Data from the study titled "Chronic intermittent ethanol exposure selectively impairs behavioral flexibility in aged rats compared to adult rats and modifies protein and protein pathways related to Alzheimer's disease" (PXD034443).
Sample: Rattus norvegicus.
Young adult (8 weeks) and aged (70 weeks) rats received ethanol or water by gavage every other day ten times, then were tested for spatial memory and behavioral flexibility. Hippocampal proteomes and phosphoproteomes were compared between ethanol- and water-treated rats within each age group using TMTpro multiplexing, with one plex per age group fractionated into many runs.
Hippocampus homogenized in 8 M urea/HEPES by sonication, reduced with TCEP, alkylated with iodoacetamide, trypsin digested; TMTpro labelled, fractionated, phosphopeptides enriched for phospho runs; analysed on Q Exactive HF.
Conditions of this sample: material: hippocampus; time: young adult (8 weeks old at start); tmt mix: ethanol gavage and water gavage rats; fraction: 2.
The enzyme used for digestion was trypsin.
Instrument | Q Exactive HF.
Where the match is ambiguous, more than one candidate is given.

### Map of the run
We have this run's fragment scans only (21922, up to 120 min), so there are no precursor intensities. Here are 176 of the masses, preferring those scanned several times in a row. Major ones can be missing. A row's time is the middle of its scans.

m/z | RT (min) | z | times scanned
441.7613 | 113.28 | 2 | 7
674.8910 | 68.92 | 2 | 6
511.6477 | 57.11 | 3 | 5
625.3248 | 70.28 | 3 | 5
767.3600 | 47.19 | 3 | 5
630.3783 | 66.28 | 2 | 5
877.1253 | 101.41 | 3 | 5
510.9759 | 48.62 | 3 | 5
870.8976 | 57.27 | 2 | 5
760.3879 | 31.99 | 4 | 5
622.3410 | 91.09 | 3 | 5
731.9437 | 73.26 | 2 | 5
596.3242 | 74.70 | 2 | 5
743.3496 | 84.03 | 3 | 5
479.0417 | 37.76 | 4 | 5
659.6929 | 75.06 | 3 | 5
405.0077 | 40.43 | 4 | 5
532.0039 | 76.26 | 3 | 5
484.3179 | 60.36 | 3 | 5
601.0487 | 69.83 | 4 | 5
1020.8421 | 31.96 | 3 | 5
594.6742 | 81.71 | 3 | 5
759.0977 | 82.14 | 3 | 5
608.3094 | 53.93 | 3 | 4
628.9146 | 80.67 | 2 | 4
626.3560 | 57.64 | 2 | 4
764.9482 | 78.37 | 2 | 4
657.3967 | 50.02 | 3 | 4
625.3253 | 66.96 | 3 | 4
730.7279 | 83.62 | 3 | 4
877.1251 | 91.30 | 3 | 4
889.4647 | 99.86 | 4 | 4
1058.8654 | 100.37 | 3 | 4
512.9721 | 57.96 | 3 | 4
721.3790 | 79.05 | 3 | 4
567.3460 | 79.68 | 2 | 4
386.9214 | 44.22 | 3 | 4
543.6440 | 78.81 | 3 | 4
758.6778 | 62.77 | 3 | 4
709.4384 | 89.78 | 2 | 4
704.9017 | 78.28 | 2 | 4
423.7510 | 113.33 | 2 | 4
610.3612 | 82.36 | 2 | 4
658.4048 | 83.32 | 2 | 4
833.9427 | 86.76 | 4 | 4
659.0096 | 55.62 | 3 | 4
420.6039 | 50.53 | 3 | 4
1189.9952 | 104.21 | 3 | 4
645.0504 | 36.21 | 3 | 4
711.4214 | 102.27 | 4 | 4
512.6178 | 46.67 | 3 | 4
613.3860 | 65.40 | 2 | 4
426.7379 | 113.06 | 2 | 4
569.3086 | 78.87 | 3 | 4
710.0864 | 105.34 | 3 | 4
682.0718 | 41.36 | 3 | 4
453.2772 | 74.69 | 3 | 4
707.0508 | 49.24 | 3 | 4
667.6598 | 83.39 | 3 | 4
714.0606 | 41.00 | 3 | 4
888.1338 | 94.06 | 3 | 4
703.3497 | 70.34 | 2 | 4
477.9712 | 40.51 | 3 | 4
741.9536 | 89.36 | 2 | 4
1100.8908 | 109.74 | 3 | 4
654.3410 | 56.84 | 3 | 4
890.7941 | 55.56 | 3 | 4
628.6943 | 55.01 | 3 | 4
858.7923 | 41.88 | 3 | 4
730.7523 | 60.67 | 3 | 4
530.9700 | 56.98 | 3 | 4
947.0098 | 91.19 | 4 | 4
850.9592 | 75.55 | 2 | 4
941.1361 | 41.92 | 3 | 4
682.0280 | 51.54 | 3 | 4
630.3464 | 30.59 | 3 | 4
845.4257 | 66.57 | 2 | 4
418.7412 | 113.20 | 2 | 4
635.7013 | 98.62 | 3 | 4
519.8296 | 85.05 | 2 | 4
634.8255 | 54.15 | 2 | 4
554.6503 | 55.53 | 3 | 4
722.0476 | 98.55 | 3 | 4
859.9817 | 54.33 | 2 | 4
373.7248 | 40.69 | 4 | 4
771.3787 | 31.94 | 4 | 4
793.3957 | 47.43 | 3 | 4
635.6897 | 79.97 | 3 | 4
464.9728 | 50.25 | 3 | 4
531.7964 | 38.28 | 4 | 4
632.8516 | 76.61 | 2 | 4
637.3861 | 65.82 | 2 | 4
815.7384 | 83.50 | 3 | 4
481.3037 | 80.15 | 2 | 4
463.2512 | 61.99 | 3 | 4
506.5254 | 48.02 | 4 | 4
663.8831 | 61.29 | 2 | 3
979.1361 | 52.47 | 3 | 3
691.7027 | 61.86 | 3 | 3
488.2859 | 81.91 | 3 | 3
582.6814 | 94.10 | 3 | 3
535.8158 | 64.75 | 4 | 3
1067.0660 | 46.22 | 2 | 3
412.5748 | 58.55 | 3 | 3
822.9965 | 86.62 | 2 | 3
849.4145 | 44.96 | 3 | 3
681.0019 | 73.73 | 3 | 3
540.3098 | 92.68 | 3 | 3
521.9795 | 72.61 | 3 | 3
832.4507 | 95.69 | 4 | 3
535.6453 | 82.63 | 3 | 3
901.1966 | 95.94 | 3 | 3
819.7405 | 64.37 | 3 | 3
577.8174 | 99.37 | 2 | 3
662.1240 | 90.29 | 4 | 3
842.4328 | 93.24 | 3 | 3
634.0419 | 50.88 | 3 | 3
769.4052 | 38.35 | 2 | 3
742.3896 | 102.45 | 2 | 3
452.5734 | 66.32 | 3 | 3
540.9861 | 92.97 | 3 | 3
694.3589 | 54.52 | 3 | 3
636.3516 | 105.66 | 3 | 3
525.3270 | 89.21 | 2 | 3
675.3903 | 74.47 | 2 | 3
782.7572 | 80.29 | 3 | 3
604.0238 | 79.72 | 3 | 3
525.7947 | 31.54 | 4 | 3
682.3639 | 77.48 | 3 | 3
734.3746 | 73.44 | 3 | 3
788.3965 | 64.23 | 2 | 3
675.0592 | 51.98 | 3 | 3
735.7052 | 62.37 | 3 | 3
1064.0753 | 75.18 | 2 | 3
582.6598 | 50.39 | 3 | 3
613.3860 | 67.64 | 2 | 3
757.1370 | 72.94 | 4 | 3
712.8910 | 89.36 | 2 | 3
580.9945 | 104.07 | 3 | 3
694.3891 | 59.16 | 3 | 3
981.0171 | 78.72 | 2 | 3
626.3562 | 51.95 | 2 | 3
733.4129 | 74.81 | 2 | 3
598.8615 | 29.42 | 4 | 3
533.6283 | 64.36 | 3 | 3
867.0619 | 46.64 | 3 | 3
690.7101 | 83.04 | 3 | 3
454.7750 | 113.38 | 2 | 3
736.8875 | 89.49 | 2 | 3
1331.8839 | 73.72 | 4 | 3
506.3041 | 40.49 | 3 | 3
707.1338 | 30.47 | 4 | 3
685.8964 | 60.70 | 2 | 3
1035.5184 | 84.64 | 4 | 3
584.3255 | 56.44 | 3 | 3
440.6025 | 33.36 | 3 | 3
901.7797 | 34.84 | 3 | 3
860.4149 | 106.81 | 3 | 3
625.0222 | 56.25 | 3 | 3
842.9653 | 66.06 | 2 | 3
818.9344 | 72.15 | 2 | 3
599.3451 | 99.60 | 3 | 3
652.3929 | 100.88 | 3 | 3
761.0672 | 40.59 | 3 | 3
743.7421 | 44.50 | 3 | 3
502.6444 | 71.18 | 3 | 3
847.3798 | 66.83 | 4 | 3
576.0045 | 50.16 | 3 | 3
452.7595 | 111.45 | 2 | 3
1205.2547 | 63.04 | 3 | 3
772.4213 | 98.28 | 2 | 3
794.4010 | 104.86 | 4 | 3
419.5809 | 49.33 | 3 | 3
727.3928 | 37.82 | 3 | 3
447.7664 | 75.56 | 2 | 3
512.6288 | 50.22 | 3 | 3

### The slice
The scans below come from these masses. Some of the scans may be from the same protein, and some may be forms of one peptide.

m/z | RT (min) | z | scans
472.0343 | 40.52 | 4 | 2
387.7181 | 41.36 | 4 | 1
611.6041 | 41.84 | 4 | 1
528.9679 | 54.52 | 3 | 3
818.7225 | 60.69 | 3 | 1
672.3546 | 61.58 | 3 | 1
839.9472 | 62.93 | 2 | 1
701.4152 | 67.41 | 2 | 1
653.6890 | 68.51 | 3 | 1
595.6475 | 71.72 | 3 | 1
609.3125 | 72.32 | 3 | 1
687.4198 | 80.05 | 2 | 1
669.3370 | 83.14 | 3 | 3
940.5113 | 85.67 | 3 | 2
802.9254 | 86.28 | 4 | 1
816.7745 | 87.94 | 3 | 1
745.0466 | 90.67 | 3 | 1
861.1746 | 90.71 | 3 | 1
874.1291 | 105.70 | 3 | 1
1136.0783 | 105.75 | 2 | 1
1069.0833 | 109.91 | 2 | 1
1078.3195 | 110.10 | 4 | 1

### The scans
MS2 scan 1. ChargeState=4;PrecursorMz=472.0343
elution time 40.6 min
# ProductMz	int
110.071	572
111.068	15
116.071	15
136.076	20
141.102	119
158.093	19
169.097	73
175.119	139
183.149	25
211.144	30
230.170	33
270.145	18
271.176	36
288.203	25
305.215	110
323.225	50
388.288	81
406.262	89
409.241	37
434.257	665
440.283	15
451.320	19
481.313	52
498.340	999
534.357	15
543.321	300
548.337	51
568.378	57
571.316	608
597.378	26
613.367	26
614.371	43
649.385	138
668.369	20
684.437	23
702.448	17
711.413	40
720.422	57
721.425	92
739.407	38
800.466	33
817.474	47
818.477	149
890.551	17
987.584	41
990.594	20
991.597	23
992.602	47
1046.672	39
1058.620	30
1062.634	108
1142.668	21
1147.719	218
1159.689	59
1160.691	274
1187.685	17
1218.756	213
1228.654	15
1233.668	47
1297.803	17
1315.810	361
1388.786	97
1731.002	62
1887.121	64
Matches:
1. (+304.21)-EHPATK(+304.21)DPLLR (prob. 99%)
Interpreted peaks:
175.119  y1
288.203  y2
498.340  y4
613.367  y5
434.257  b1
571.316  b2
668.369  b3
739.407  b4
158.093  y1-NH3
271.176  y2-NH3
481.313  y4-NH3
406.262  a1
543.321  a2
711.413  a4
141.102  PA-CO internal
169.097  PA internal
183.149  PL-CO internal
211.144  PL internal
270.145  PAT internal
534.357  TK(+304.21) internal
548.337  K(+304.21)D internal
649.385  TK(+304.21)D internal
702.448  PATK(+304.21) internal
720.422  ATK(+304.21)D internal
817.474  PATK(+304.21)D internal
110.071  Imm-H
305.215  cleaved tag

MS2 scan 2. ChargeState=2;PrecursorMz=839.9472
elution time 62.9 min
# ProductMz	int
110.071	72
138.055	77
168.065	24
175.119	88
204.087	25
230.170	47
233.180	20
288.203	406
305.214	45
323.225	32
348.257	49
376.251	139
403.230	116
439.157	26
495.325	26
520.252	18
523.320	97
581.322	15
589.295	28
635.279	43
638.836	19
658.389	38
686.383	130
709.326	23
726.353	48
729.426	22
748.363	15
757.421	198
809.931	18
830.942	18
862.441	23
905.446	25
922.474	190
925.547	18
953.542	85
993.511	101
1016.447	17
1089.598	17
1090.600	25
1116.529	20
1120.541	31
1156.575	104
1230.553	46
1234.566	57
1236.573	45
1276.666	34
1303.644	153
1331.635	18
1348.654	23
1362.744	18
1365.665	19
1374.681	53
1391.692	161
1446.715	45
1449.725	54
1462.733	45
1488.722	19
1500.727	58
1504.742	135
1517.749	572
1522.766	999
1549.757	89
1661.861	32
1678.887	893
Matches:
1. (+304.21)-AFYAPVHADDLR (prob. 99%)
Interpreted peaks:
175.119  y1
288.203  y2
403.230  y3
589.295  y5
726.353  y6
922.474  y8
993.511  y9
1156.575  y10
1303.644  y11
376.251  b1
523.320  b2
686.383  b3
757.421  b4
953.542  b6
1090.600  b7
581.322  b8^2+
1276.666  b9
638.836  b9^2+
1391.692  b10
709.326  y6-NH3
905.446  y8-NH3
348.257  a1
495.325  a2
658.389  a3
729.426  a4
925.547  a6
830.942  prec-H2O^2+
1678.887  prec
439.157  HADD internal
520.252  PVHAD internal
635.279  PVHADD internal
110.071  Imm-H
305.214  cleaved tag

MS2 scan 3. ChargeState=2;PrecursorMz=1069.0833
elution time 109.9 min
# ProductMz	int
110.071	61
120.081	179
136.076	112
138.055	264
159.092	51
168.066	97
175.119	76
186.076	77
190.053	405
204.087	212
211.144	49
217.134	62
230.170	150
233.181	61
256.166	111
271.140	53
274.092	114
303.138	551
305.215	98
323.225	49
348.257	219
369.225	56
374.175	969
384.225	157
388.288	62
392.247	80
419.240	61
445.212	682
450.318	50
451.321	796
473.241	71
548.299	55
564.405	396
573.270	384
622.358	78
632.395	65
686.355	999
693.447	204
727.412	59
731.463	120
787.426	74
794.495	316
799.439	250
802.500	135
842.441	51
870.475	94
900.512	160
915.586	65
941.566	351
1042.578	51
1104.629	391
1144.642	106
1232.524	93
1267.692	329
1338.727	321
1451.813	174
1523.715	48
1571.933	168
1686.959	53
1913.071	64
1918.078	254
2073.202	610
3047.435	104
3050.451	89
Matches:
1. (+42.01)-M(+15.99)IAAQLLAYYFTELK(+304.21) (prob. 99%)
Interpreted peaks:
451.321  y1
564.405  y2
693.447  y3
794.495  y4
941.566  y5
1104.629  y6
1267.692  y7
1338.727  y8
1451.813  y9
190.053  b1
303.138  b2
374.175  b3
445.212  b4
573.270  b5
686.355  b6
799.439  b7
870.475  b8
622.358  b6-CH4SO
256.166  IAA internal
271.140  AAQ internal
384.225  IAAQ internal
120.081  Imm-F
136.076  Imm-Y
305.215  cleaved tag

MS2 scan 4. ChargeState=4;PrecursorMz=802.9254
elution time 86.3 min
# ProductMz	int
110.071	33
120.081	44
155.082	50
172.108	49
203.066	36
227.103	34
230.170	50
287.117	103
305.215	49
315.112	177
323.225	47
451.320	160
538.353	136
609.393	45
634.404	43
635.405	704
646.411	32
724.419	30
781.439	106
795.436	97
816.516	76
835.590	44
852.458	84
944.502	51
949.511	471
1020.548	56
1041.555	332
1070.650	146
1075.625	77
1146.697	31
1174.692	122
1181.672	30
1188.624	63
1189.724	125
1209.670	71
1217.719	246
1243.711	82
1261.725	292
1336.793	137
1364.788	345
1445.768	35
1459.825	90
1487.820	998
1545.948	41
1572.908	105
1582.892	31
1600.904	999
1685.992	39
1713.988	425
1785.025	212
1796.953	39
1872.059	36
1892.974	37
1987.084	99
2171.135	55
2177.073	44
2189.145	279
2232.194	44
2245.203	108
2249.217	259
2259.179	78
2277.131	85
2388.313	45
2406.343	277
Matches:
1. (+304.21)-RPLFQEVSPELLASDSDAPGC(+57.02)PSK(+304.21) (prob. 99%)
Interpreted peaks:
451.320  y1
538.353  y2
635.405  y3
795.436  y4
852.458  y5
949.511  y6
1020.548  y7
1075.625  b6
1174.692  b7
1261.725  b8
1487.820  b10
1600.904  b11
1713.988  b12
1785.025  b13
1872.059  b14
1987.084  b15
2189.145  b17
1243.711  b8-H2O
1582.892  b11-H2O
2171.135  b17-H2O
1146.697  a7
1459.825  a10
1572.908  a11
1685.992  a12
155.082  PG internal
203.066  SD internal
227.103  PE internal
315.112  PGC(+57.02) internal
120.081  Imm-F
305.215  cleaved tag

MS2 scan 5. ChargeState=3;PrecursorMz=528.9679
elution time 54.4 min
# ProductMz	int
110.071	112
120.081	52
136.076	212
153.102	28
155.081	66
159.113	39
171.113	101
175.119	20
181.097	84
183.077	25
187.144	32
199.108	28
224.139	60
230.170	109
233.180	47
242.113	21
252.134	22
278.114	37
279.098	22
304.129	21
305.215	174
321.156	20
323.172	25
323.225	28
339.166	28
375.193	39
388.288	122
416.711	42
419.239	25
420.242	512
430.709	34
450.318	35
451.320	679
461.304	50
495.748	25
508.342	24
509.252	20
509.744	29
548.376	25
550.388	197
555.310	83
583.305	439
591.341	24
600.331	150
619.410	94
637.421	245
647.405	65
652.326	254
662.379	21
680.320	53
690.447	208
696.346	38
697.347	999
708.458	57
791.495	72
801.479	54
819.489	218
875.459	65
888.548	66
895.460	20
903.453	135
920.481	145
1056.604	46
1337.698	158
Matches:
1. (+304.21)-DYNPT(-18.01)ASVK(+304.21) (prob. 80%)
2. (+304.21)-DYNPTAS(-18.01)VK(+304.21) (prob. 10%)
Interpreted peaks (top candidate):
451.320  y1
550.388  y2
637.421  y3
708.458  y4
791.495  y5
888.548  y6
420.242  b1
583.305  b2
697.347  b3
619.410  y3-H2O
690.447  y4-H2O
680.320  b3-NH3
555.310  a2
153.102  PT(-18.01)-CO internal
155.081  T(-18.01)A internal
181.097  PT(-18.01) internal
242.113  T(-18.01)AS internal
252.134  PT(-18.01)A internal
278.114  YN internal
339.166  PT(-18.01)AS internal
136.076  Imm-Y
305.215  cleaved tag

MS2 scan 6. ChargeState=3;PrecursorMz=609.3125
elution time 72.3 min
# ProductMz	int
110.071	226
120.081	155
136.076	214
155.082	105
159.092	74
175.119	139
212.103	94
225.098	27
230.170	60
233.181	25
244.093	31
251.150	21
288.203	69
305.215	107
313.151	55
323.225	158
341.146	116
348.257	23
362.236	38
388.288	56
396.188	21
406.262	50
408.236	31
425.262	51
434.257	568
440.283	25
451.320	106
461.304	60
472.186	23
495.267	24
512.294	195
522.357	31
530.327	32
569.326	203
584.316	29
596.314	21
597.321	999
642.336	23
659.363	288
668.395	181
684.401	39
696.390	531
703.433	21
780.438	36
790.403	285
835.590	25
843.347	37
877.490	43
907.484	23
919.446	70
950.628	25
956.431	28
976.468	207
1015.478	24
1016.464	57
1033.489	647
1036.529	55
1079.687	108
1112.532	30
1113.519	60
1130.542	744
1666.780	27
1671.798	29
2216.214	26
Matches:
1. (+304.21)-EYVPGGEMFSHLR (prob. 99%)
Interpreted peaks:
175.119  y1
288.203  y2
425.262  y3
512.294  y4
659.363  y5
790.403  y6
919.446  y7
976.468  y8
1033.489  y9
1130.542  y10
434.257  b1
597.321  b2
696.390  b3
907.484  b6
1036.529  b7
408.236  y3-NH3
495.267  y4-NH3
642.336  y5-NH3
1015.478  y9-H2O
1016.464  y9-NH3
1112.532  y10-H2O
1113.519  y10-NH3
406.262  a1
569.326  a2
668.395  a3
155.082  PG internal
212.103  PGG internal
225.098  SH internal
244.093  GGE internal
251.150  HL internal
341.146  PGGE internal
472.186  PGGEM internal
110.071  Imm-H
120.081  Imm-F
136.076  Imm-Y
305.215  cleaved tag

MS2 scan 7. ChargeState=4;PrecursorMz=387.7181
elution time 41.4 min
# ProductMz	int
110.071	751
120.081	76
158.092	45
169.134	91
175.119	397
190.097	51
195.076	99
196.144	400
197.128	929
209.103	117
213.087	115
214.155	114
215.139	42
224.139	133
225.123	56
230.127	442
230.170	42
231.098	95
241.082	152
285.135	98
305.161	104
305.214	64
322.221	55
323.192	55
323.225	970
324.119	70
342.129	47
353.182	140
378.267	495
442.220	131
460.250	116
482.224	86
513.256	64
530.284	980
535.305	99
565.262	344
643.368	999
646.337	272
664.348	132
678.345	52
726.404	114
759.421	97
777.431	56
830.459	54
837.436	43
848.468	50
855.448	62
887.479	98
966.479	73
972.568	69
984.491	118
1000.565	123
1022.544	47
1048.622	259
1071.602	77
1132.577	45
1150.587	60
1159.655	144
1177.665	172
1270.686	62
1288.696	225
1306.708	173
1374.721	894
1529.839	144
Matches:
1. (+304.21)-QIEETLAHFR (prob. 90%)
Interpreted peaks:
175.119  y1
230.127  y3^2+
530.284  y4
643.368  y5
158.092  y1-NH3
305.161  y2-NH3
442.220  y3-NH3
513.256  y4-NH3
726.404  y6-H2O
855.448  y7-H2O
984.491  y8-H2O
887.479  b5-H2O
1000.565  b6-H2O
1071.602  b7-H2O
110.071  Imm-H
120.081  Imm-F
305.214  cleaved tag

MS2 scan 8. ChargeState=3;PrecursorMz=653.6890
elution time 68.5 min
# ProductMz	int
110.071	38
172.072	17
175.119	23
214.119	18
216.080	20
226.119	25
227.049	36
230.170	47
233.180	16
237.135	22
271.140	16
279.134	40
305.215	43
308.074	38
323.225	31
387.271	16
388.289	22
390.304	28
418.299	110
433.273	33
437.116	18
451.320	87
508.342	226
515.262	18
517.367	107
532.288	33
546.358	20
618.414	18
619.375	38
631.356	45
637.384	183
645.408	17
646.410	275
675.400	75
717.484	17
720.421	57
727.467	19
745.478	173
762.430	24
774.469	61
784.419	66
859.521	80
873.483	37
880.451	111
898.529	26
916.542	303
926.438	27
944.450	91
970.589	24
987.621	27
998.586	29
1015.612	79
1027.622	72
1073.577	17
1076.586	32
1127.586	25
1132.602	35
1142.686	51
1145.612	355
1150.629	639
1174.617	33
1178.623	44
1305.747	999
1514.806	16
Matches:
1. (+304.21)-IVEVNGVC(+57.02)M(+15.99)EGK(+304.21) (prob. 99%)
Interpreted peaks:
451.320  y1
508.342  y2
637.384  y3
784.419  y4
944.450  y5
418.299  b1
517.367  b2
646.410  b3
745.478  b4
859.521  b5
916.542  b6
1015.612  b7
619.375  y3-H2O
720.421  y4-CH4SO
880.451  y5-CH4SO
926.438  y5-H2O
727.467  b4-H2O
898.529  b6-H2O
998.586  b7-NH3
390.304  a1
618.414  a3
717.484  a4
987.621  a7
271.140  VNG internal
437.116  C(+57.02)M(+15.99)E internal
305.215  cleaved tag

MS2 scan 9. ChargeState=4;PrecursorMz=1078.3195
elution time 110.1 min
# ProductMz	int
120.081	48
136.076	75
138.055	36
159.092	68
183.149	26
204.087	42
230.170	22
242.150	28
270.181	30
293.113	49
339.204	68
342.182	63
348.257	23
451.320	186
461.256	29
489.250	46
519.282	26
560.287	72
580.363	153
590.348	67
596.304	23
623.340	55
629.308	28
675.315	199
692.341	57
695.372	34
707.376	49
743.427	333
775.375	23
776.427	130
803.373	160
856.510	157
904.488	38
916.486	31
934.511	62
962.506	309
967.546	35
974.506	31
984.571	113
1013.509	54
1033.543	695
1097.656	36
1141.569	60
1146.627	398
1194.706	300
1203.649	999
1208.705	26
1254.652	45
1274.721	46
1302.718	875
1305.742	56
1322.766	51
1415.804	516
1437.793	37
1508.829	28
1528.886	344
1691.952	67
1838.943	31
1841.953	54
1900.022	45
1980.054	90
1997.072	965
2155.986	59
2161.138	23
Matches:
1. (+304.21)-AVDWWALGVLIYEMAAGYPPFFADQPIQIYEK(+304.21) (prob. 99%)
Interpreted peaks:
451.320  y1
580.363  y2
743.427  y3
856.510  y4
984.571  y5
1097.656  y6
1194.706  y7
1322.766  y8
1437.793  y9
1508.829  y10
1900.022  y13
1997.072  y14
590.348  b3
776.427  b4
962.506  b5
1033.543  b6
1146.627  b7
1203.649  b8
1302.718  b9
1415.804  b10
1528.886  b11
1691.952  b12
967.546  y5-NH3
1305.742  y8-NH3
1980.054  y14-NH3
348.257  a1
934.511  a5
1274.721  a9
242.150  IQ internal
270.181  LGV internal
293.113  YE internal
339.204  QPI internal
342.182  PPF internal
489.250  PPFF internal
519.282  LIYE internal
560.287  PPFFA internal
675.315  PPFFAD internal
120.081  Imm-F
136.076  Imm-Y
159.092  Imm-W

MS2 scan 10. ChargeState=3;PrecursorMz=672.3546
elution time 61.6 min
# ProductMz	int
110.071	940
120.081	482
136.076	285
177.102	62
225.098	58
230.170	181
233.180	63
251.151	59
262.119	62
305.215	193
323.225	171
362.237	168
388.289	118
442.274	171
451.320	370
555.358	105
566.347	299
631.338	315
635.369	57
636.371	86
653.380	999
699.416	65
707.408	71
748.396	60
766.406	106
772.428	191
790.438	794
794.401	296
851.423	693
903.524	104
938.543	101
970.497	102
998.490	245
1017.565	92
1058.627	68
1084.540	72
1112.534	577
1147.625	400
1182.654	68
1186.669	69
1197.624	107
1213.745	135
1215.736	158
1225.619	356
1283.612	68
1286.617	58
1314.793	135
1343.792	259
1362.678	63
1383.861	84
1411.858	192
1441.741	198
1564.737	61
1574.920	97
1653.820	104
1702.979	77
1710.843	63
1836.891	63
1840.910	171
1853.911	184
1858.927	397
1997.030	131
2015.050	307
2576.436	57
Matches:
1. (+304.21)-GPN(+0.98)GYGFNLHSDK(+304.21) (prob. 95%)
Interpreted peaks:
451.320  y1
566.347  y2
653.380  y3
790.438  y4
903.524  y5
1017.565  y6
1441.741  y10
1653.820  y12
362.237  b1
631.338  b4
794.401  b5
851.423  b6
998.490  b7
1112.534  b8
1225.619  b9
1362.678  b10
1564.737  b12
635.369  y3-H2O
772.428  y4-H2O
766.406  a5
970.497  a7
1084.540  a8
1197.624  a9
2015.050  prec
225.098  HS internal
251.151  LH internal
262.119  FN internal
110.071  Imm-H
120.081  Imm-F
136.076  Imm-Y
305.215  cleaved tag

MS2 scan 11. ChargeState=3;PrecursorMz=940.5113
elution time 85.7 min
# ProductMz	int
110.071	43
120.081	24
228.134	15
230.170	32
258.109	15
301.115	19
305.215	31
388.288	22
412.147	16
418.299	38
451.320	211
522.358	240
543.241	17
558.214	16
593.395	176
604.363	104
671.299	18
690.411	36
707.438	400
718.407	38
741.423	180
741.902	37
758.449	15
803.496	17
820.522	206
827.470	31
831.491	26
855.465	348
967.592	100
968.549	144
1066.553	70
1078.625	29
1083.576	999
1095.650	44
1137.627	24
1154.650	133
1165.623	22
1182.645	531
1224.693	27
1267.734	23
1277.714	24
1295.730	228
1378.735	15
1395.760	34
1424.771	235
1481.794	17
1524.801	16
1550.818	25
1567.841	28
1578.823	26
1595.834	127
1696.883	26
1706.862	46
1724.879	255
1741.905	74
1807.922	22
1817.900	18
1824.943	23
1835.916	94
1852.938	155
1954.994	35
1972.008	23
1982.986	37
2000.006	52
Matches:
1. (+304.21)-LGEHNIDVLEGNEQFINAAK(+304.21) (prob. 99%)
Interpreted peaks:
451.320  y1
522.358  y2
593.395  y3
707.438  y4
820.522  y5
967.592  y6
1095.650  y7
1224.693  y8
1395.760  y10
1524.801  y11
418.299  b1
604.363  b3
741.423  b4
855.465  b5
968.549  b6
1083.576  b7
1182.645  b8
1295.730  b9
1424.771  b10
1481.794  b11
1595.834  b12
1724.879  b13
1852.938  b14
2000.006  b15
690.411  y4-NH3
803.496  y5-NH3
1078.625  y7-NH3
1378.735  y10-NH3
1066.553  b7-NH3
1165.623  b8-NH3
1277.714  b9-H2O
1578.823  b12-NH3
1706.862  b13-H2O
1835.916  b14-NH3
1982.986  b15-NH3
827.470  a5
1154.650  a8
1267.734  a9
1567.841  a12
1696.883  a13
1824.943  a14
1972.008  a15
228.134  NI internal
258.109  EQ internal
301.115  EGN internal
110.071  Imm-H
120.081  Imm-F
305.215  cleaved tag

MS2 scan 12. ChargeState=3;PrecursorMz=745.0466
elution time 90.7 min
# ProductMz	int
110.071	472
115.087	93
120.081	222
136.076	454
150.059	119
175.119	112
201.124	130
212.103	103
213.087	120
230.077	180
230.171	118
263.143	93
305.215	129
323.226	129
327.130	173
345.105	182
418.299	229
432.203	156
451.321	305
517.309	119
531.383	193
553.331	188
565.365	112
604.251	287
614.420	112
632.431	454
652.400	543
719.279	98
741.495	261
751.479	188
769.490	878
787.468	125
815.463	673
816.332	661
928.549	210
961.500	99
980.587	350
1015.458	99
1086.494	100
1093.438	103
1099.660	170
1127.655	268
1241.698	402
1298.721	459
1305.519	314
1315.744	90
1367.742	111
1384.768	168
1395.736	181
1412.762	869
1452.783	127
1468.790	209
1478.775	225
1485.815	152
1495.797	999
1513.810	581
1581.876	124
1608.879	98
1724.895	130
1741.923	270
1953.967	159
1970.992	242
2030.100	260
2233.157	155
Matches:
1. (+304.21)-IITHPNFNGNTLDNDIM (prob. 99%)
Interpreted peaks:
150.059  y1
263.143  y2
418.299  b1
531.383  b2
632.431  b3
769.490  b4
980.587  b6
1127.655  b7
1241.698  b8
1298.721  b9
1412.762  b10
1513.810  b11
1741.923  b13
1970.992  b15
614.420  b3-H2O
751.479  b4-H2O
1395.736  b10-NH3
1495.797  b11-H2O
1608.879  b12-H2O
1724.895  b13-NH3
1953.967  b15-NH3
741.495  a4
1099.660  a7
1384.768  a10
1485.815  a11
212.103  PN internal
230.077  DN internal
345.105  DND internal
110.071  Imm-H
120.081  Imm-F
305.215  cleaved tag

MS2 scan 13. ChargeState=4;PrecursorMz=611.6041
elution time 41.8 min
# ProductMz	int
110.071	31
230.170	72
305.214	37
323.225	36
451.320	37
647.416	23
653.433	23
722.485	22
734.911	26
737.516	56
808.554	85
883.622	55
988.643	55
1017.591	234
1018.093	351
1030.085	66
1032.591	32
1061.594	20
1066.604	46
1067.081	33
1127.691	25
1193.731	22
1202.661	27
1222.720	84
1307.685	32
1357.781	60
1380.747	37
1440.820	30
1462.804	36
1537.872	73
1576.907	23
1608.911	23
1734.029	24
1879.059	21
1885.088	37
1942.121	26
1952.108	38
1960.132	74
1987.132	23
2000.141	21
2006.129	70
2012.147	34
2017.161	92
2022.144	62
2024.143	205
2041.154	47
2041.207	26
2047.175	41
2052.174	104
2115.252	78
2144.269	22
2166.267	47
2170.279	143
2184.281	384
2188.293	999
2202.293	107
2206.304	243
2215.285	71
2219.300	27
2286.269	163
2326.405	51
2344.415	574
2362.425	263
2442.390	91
Matches:
1. (+304.21)-K(+304.21)APT(+79.97)TEEDK(+304.21)K(+304.21) (prob. 85%)
Interpreted peaks:
451.320  y1
883.622  y2
1127.691  y4
1357.781  y6
737.516  b1
808.554  b2
1440.820  y7-H3PO4
1537.872  y8-H3PO4
1608.911  y9-H3PO4
988.643  b4-H3PO4
1462.804  b8-H3PO4
305.214  cleaved tag

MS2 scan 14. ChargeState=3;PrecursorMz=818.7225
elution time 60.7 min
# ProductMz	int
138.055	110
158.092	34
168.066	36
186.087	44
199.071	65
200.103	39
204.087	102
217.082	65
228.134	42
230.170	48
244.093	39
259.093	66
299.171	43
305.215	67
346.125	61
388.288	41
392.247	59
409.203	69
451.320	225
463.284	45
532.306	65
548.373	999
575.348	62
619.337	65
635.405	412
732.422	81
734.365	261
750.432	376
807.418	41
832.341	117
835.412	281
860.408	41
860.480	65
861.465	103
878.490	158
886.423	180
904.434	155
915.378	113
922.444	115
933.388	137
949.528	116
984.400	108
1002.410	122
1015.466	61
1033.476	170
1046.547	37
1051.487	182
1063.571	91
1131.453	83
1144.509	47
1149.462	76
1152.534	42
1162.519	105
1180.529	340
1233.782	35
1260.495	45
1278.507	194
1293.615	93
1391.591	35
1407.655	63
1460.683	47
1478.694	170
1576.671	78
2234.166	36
Matches:
1. (+304.21)-SAS(+79.97)SDTSEELNAQDSPK(+304.21) (prob. 75%)
2. (+304.21)-SASS(+79.97)DTSEELNAQDSPK(+304.21) (prob. 25%)
Interpreted peaks (top candidate):
451.320  y1
548.373  y2
635.405  y3
750.432  y4
878.490  y5
949.528  y6
1063.571  y7
392.247  b1
463.284  b2
832.341  b5
933.388  b6
1149.462  b8
1278.507  b9
1391.591  b10
1576.671  b12
732.422  y4-H2O
860.480  y5-H2O
861.465  y5-NH3
1046.547  y7-NH3
904.434  y14-NH3^2+
532.306  b3-H3PO4
619.337  b4-H3PO4
734.365  b5-H3PO4
835.412  b6-H3PO4
915.378  b6-H2O
922.444  b7-H3PO4
1002.410  b7-H2O
1051.487  b8-H3PO4
1131.453  b8-H2O
1180.529  b9-H3PO4
1260.495  b9-H2O
1293.615  b10-H3PO4
1407.655  b11-H3PO4
1478.694  b12-H3PO4
158.092  NA-CO internal
186.087  NA internal
199.071  DT-H2O internal
200.103  AQ internal
217.082  DT internal
228.134  LN internal
244.093  QD internal
259.093  EE internal
299.171  LNA internal
346.125  SEE internal
305.215  cleaved tag

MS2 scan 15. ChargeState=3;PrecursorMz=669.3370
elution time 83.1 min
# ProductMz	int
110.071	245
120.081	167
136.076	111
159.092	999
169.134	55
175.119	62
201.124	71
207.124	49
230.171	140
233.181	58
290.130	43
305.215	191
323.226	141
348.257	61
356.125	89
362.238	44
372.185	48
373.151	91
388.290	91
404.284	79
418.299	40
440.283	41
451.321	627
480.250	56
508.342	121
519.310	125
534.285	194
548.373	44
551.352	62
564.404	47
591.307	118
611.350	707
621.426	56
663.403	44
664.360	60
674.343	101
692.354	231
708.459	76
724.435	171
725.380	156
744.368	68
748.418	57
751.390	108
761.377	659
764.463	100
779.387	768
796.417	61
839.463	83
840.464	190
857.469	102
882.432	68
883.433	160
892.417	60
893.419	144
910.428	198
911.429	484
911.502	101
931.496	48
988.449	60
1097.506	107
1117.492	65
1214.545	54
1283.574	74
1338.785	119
Matches:
1. (+304.21)-GGDGTSMWADLC(+57.02)K(+304.21) (prob. 99%)
Interpreted peaks:
451.321  y1
611.350  y2
724.435  y3
839.463  y4
362.238  b1
534.285  b3
591.307  b4
692.354  b5
779.387  b6
910.428  b7
674.343  b5-H2O
761.377  b6-H2O
892.417  b7-H2O
664.360  a5
751.390  a6
882.432  a7
373.151  WAD internal
159.092  Imm-W
305.215  cleaved tag

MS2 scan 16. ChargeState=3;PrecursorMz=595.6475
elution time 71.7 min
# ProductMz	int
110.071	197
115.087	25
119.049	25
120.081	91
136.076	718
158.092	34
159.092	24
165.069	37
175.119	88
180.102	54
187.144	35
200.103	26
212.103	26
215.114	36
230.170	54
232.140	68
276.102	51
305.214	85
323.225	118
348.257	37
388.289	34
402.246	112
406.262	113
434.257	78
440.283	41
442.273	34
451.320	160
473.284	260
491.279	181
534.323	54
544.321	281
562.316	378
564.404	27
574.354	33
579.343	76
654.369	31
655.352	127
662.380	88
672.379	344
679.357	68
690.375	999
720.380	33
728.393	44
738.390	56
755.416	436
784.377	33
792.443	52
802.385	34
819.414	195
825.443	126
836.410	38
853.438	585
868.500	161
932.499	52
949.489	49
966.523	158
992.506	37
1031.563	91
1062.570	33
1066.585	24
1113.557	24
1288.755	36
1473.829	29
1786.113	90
Matches:
1. (+304.21)-EGAQYLM(+15.99)QAAGLGR (prob. 99%)
Interpreted peaks:
175.119  y1
232.140  y2
402.246  y4
473.284  y5
544.321  y6
672.379  y7
819.414  y8
932.499  y9
434.257  b1
491.279  b2
562.316  b3
690.375  b4
853.438  b5
966.523  b6
1113.557  b7
158.092  y1-NH3
215.114  y2-NH3
655.352  y7-NH3
755.416  y8-CH4SO
802.385  y8-NH3
868.500  y9-CH4SO
1031.563  y10-CH4SO
836.410  b5-NH3
949.489  b6-NH3
406.262  a1
534.323  a3
662.380  a4
825.443  a5
200.103  AQ internal
276.102  M(+15.99)Q internal
136.076  Imm-Y
305.214  cleaved tag

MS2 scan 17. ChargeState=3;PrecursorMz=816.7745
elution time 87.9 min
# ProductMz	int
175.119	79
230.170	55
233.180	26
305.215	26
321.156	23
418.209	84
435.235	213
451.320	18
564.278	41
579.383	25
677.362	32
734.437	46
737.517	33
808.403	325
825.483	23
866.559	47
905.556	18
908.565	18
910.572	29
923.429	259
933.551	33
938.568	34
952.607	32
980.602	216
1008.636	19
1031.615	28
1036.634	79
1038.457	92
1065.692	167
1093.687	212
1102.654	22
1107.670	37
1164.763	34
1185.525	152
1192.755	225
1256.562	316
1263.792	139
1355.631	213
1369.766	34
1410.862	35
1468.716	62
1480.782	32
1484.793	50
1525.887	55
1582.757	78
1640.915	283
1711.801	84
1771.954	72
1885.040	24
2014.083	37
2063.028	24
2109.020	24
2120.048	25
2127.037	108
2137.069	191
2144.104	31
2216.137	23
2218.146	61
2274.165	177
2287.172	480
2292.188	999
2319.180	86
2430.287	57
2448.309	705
Matches:
1. (+304.21)-K(+304.21)ENIVAFDDMIEPYR (prob. 99%)
Interpreted peaks:
175.119  y1
435.235  y3
564.278  y4
677.362  y5
808.403  y6
923.429  y7
1038.457  y8
1185.525  y9
1256.562  y10
1355.631  y11
1468.716  y12
1582.757  y13
1711.801  y14
737.517  b1
866.559  b2
980.602  b3
1093.687  b4
1192.755  b5
1263.792  b6
1410.862  b7
1525.887  b8
1640.915  b9
1771.954  b10
1885.040  b11
2014.083  b12
321.156  y2-NH3
418.209  y3-NH3
952.607  a3
1065.692  a4
1164.763  a5
2448.309  prec
305.215  cleaved tag

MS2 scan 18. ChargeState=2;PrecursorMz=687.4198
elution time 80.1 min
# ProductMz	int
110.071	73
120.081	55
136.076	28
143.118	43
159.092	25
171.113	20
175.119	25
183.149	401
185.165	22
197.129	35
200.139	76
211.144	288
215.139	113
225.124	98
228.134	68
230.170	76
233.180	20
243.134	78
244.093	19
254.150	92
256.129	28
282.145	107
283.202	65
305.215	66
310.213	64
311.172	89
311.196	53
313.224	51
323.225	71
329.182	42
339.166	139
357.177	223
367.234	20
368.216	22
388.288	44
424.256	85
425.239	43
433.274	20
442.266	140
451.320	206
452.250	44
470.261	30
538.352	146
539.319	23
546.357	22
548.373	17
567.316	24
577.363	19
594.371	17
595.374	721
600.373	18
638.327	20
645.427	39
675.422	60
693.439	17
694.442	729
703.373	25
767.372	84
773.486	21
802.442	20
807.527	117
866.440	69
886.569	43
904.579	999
Matches:
1. ELGGIPIVGSK(+304.21) (prob. 99%)
Interpreted peaks:
451.320  y1
538.352  y2
595.374  y3
694.442  y4
807.527  y5
904.579  y6
243.134  b2
357.177  b4
470.261  b5
567.316  b6
577.363  y3-H2O
886.569  y6-H2O
225.124  b2-H2O
282.145  b3-H2O
339.166  b4-H2O
452.250  b5-H2O
215.139  a2
329.182  a4
442.266  a5
539.319  a6
143.118  LG-CO internal
171.113  LG internal
183.149  IP-CO internal
211.144  IP internal
228.134  LGG internal
310.213  PIV internal
367.234  PIVG internal
305.215  cleaved tag

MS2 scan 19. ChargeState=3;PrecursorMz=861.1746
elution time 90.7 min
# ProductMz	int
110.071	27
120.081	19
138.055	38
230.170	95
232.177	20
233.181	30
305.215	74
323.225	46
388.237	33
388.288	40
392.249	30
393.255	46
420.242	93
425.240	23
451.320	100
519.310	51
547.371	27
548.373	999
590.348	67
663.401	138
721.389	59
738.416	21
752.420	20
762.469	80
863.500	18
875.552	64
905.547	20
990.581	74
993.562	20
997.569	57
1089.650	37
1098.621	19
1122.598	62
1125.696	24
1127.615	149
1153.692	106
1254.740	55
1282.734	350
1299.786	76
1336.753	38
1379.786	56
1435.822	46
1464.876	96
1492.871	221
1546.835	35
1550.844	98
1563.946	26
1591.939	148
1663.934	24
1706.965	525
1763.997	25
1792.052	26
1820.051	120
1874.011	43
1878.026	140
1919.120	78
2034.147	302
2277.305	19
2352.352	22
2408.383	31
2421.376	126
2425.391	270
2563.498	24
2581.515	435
Matches:
1. (+304.21)-DVAMK(+304.21)EPLVDIVDPK(+304.21) (prob. 99%)
Interpreted peaks:
451.320  y1
548.373  y2
663.401  y3
762.469  y4
875.552  y5
990.581  y6
1089.650  y7
1299.786  y9
420.242  b1
519.310  b2
590.348  b3
721.389  b4
1153.692  b5
1282.734  b6
1379.786  b7
1492.871  b8
1591.939  b9
1706.965  b10
1820.051  b11
1919.120  b12
2034.147  b13
392.249  a1
1125.696  a5
1254.740  a6
1464.876  a8
1563.946  a9
1792.052  a11
2581.515  prec
425.240  PLVD internal
305.215  cleaved tag

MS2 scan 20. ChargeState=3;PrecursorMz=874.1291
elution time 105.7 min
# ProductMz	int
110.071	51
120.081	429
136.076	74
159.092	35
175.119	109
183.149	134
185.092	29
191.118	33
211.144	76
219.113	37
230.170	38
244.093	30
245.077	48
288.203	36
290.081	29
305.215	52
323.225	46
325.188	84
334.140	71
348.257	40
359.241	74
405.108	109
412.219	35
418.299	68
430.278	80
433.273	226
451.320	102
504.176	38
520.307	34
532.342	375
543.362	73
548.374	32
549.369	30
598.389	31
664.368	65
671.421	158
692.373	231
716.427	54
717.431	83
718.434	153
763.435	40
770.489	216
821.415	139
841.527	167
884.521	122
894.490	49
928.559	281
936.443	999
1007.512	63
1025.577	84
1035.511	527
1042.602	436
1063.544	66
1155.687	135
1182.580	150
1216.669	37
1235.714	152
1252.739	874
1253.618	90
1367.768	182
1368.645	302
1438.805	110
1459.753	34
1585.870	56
Matches:
1. (+304.21)-QVC(+57.02)EDVFADPLNSAVQLAALR (prob. 99%)
Interpreted peaks:
175.119  y1
288.203  y2
359.241  y3
430.278  y4
543.362  y5
671.421  y6
770.489  y7
841.527  y8
928.559  y9
1042.602  y10
1155.687  y11
1252.739  y12
1367.768  y13
1438.805  y14
1585.870  y15
433.273  b1
532.342  b2
692.373  b3
821.415  b4
936.443  b5
1035.511  b6
1182.580  b7
1253.618  b8
1368.645  b9
1025.577  y10-NH3
1235.714  y12-NH3
1007.512  a6
183.149  PL-CO internal
191.118  FA-CO internal
211.144  PL internal
219.113  FA internal
245.077  ED internal
290.081  C(+57.02)E internal
325.188  PLN internal
334.140  FAD internal
405.108  C(+57.02)ED internal
412.219  PLNS internal
504.176  VC(+57.02)ED internal
120.081  Imm-F
305.215  cleaved tag

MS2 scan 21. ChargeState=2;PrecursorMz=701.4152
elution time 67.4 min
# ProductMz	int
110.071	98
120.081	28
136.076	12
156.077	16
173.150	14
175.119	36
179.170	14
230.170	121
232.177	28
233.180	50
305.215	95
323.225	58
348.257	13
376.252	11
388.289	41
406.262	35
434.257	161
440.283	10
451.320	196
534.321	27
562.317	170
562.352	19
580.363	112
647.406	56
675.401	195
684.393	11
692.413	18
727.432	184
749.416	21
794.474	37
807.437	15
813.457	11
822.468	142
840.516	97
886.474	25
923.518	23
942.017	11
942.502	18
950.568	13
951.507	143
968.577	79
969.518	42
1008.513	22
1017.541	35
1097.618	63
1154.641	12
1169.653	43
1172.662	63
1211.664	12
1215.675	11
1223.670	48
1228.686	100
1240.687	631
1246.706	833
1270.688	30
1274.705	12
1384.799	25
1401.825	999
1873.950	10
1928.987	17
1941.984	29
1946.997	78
Matches:
1. (+304.21)-ADALFEK(+304.21) (prob. 98%)
Interpreted peaks:
451.320  y1
580.363  y2
727.432  y3
840.516  y4
376.252  b1
562.317  b3
675.401  b4
822.468  b5
951.507  b6
562.352  y2-H2O
348.257  a1
534.321  a3
647.406  a4
794.474  a5
923.518  a6
692.413  prec-H2O^2+
1401.825  prec
120.081  Imm-F
305.215  cleaved tag

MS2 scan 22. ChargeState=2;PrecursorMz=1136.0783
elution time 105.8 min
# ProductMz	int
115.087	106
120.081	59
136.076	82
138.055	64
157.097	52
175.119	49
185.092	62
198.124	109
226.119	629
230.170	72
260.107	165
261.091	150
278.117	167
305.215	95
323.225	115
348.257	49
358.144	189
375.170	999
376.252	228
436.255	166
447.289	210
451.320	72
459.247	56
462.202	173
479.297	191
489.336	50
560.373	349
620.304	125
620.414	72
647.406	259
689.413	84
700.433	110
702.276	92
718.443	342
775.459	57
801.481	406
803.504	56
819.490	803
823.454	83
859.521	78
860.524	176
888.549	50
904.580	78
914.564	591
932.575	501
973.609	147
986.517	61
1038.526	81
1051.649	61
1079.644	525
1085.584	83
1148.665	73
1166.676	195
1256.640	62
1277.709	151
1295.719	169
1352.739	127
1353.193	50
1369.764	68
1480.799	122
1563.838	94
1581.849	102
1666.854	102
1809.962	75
Matches:
1. (+304.21)-AALSATIFSEGQTLDSPQM (prob. 99%)
Interpreted peaks:
278.117  y2
375.170  y3
462.202  y4
376.252  b1
447.289  b2
560.373  b3
647.406  b4
718.443  b5
819.490  b6
932.575  b7
1079.644  b8
1166.676  b9
1295.719  b10
1352.739  b11
1480.799  b12
1581.849  b13
1809.962  b15
260.107  y2-H2O
261.091  y2-NH3
358.144  y3-NH3
700.433  b5-H2O
801.481  b6-H2O
914.564  b7-H2O
1148.665  b9-H2O
1277.709  b10-H2O
1563.838  b13-H2O
348.257  a1
904.580  a7
1051.649  a8
157.097  SP-CO internal
185.092  SP internal
198.124  PQ-CO internal
226.119  PQ internal
120.081  Imm-F
305.215  cleaved tag

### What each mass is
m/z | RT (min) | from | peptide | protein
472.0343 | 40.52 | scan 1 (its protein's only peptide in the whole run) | (+304.21)-EHPATK(+304.21)DPLLR | Ttyh3 (rests on one peptide)
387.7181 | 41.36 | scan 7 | (+304.21)-QIEETLAHFR | Hk1
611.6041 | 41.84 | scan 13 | (+304.21)-K(+304.21)APT(+79.97)TEEDK(+304.21)K(+304.21) | Eif3c
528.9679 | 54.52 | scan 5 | (+304.21)-DYNPT(-18.01)ASVK(+304.21) (site uncertain) | Hk1
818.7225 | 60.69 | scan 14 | (+304.21)-SAS(+79.97)SDTSEELNAQDSPK(+304.21) (site uncertain) | Nherf1
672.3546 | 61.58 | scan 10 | (+304.21)-GPN(+0.98)GYGFNLHSDK(+304.21) | Nherf1
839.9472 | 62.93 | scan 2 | (+304.21)-AFYAPVHADDLR | Slc12a2
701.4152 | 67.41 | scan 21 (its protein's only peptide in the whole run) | (+304.21)-ADALFEK(+304.21) | Aff2 (rests on one peptide)
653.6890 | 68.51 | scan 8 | (+304.21)-IVEVNGVC(+57.02)M(+15.99)EGK(+304.21) | Nherf1
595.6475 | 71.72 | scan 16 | (+304.21)-EGAQYLM(+15.99)QAAGLGR | Slc12a2
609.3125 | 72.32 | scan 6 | (+304.21)-EYVPGGEMFSHLR | Prkacb (or a close relative)
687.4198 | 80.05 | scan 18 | ELGGIPIVGSK(+304.21) | Armc10
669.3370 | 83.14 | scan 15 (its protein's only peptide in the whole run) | (+304.21)-GGDGTSMWADLC(+57.02)K(+304.21) | C1ql2 (rests on one peptide)
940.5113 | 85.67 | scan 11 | (+304.21)-LGEHNIDVLEGNEQFINAAK(+304.21) | Trypsin (P00761) of Sus scrofa, a contaminant
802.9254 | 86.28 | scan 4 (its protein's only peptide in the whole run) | (+304.21)-RPLFQEVSPELLASDSDAPGC(+57.02)PSK(+304.21) | Magee1 (rests on one peptide)
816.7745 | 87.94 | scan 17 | (+304.21)-K(+304.21)ENIVAFDDMIEPYR | Slc12a2
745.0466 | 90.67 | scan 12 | (+304.21)-IITHPNFNGNTLDNDIM | Trypsin (P00761) of Sus scrofa, a contaminant
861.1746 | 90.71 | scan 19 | (+304.21)-DVAMK(+304.21)EPLVDIVDPK(+304.21) | Prmt8
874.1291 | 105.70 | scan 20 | (+304.21)-QVC(+57.02)EDVFADPLNSAVQLAALR | Armc10
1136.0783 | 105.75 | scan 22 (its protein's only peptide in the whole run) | (+304.21)-AALSATIFSEGQTLDSPQM | Mri1 (rests on one peptide)
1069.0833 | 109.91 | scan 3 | (+42.01)-M(+15.99)IAAQLLAYYFTELK(+304.21) | Hk1
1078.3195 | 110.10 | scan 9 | (+304.21)-AVDWWALGVLIYEMAAGYPPFFADQPIQIYEK(+304.21) | Prkacb (or a close relative)

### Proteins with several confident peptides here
- Scans 2, 16 and 17: 3 peptides of Solute carrier family 12 member 2 (Slc12a2, E9PTX9). These scans cover residues 844-869 and 1089-1103 of its 1203 residues.
- Scans 3, 5 and 7: 3 peptides of Hexokinase-1 (Hk1, P05708). These scans cover residues 1-15, 54-62 and 469-478 of its 918 residues.
- Scans 6 and 9: 2 peptides of cAMP-dependent protein kinase catalytic subunit beta (Prkacb, P68182). These scans cover residues 122-134 and 219-250 of its 351 residues. Each could also come from a close relative.
- Scans 8, 10 and 14: 3 peptides of Na(+)/H(+) exchange regulatory cofactor NHE-RF1 (Nherf1, Q9JJ19). These scans cover residues 157-169, 196-207 and 285-301 of its 356 residues.
- Scans 11 and 12: 2 peptides of Trypsin (P00761, Sus scrofa), a common contaminant. These scans cover residues 58-94 of its 231 residues.
- Scans 18 and 20: 2 peptides of Armadillo repeat-containing protein 10 (Armc10, B1WBW4). These scans cover residues 99-109 and 144-164 of its 306 residues.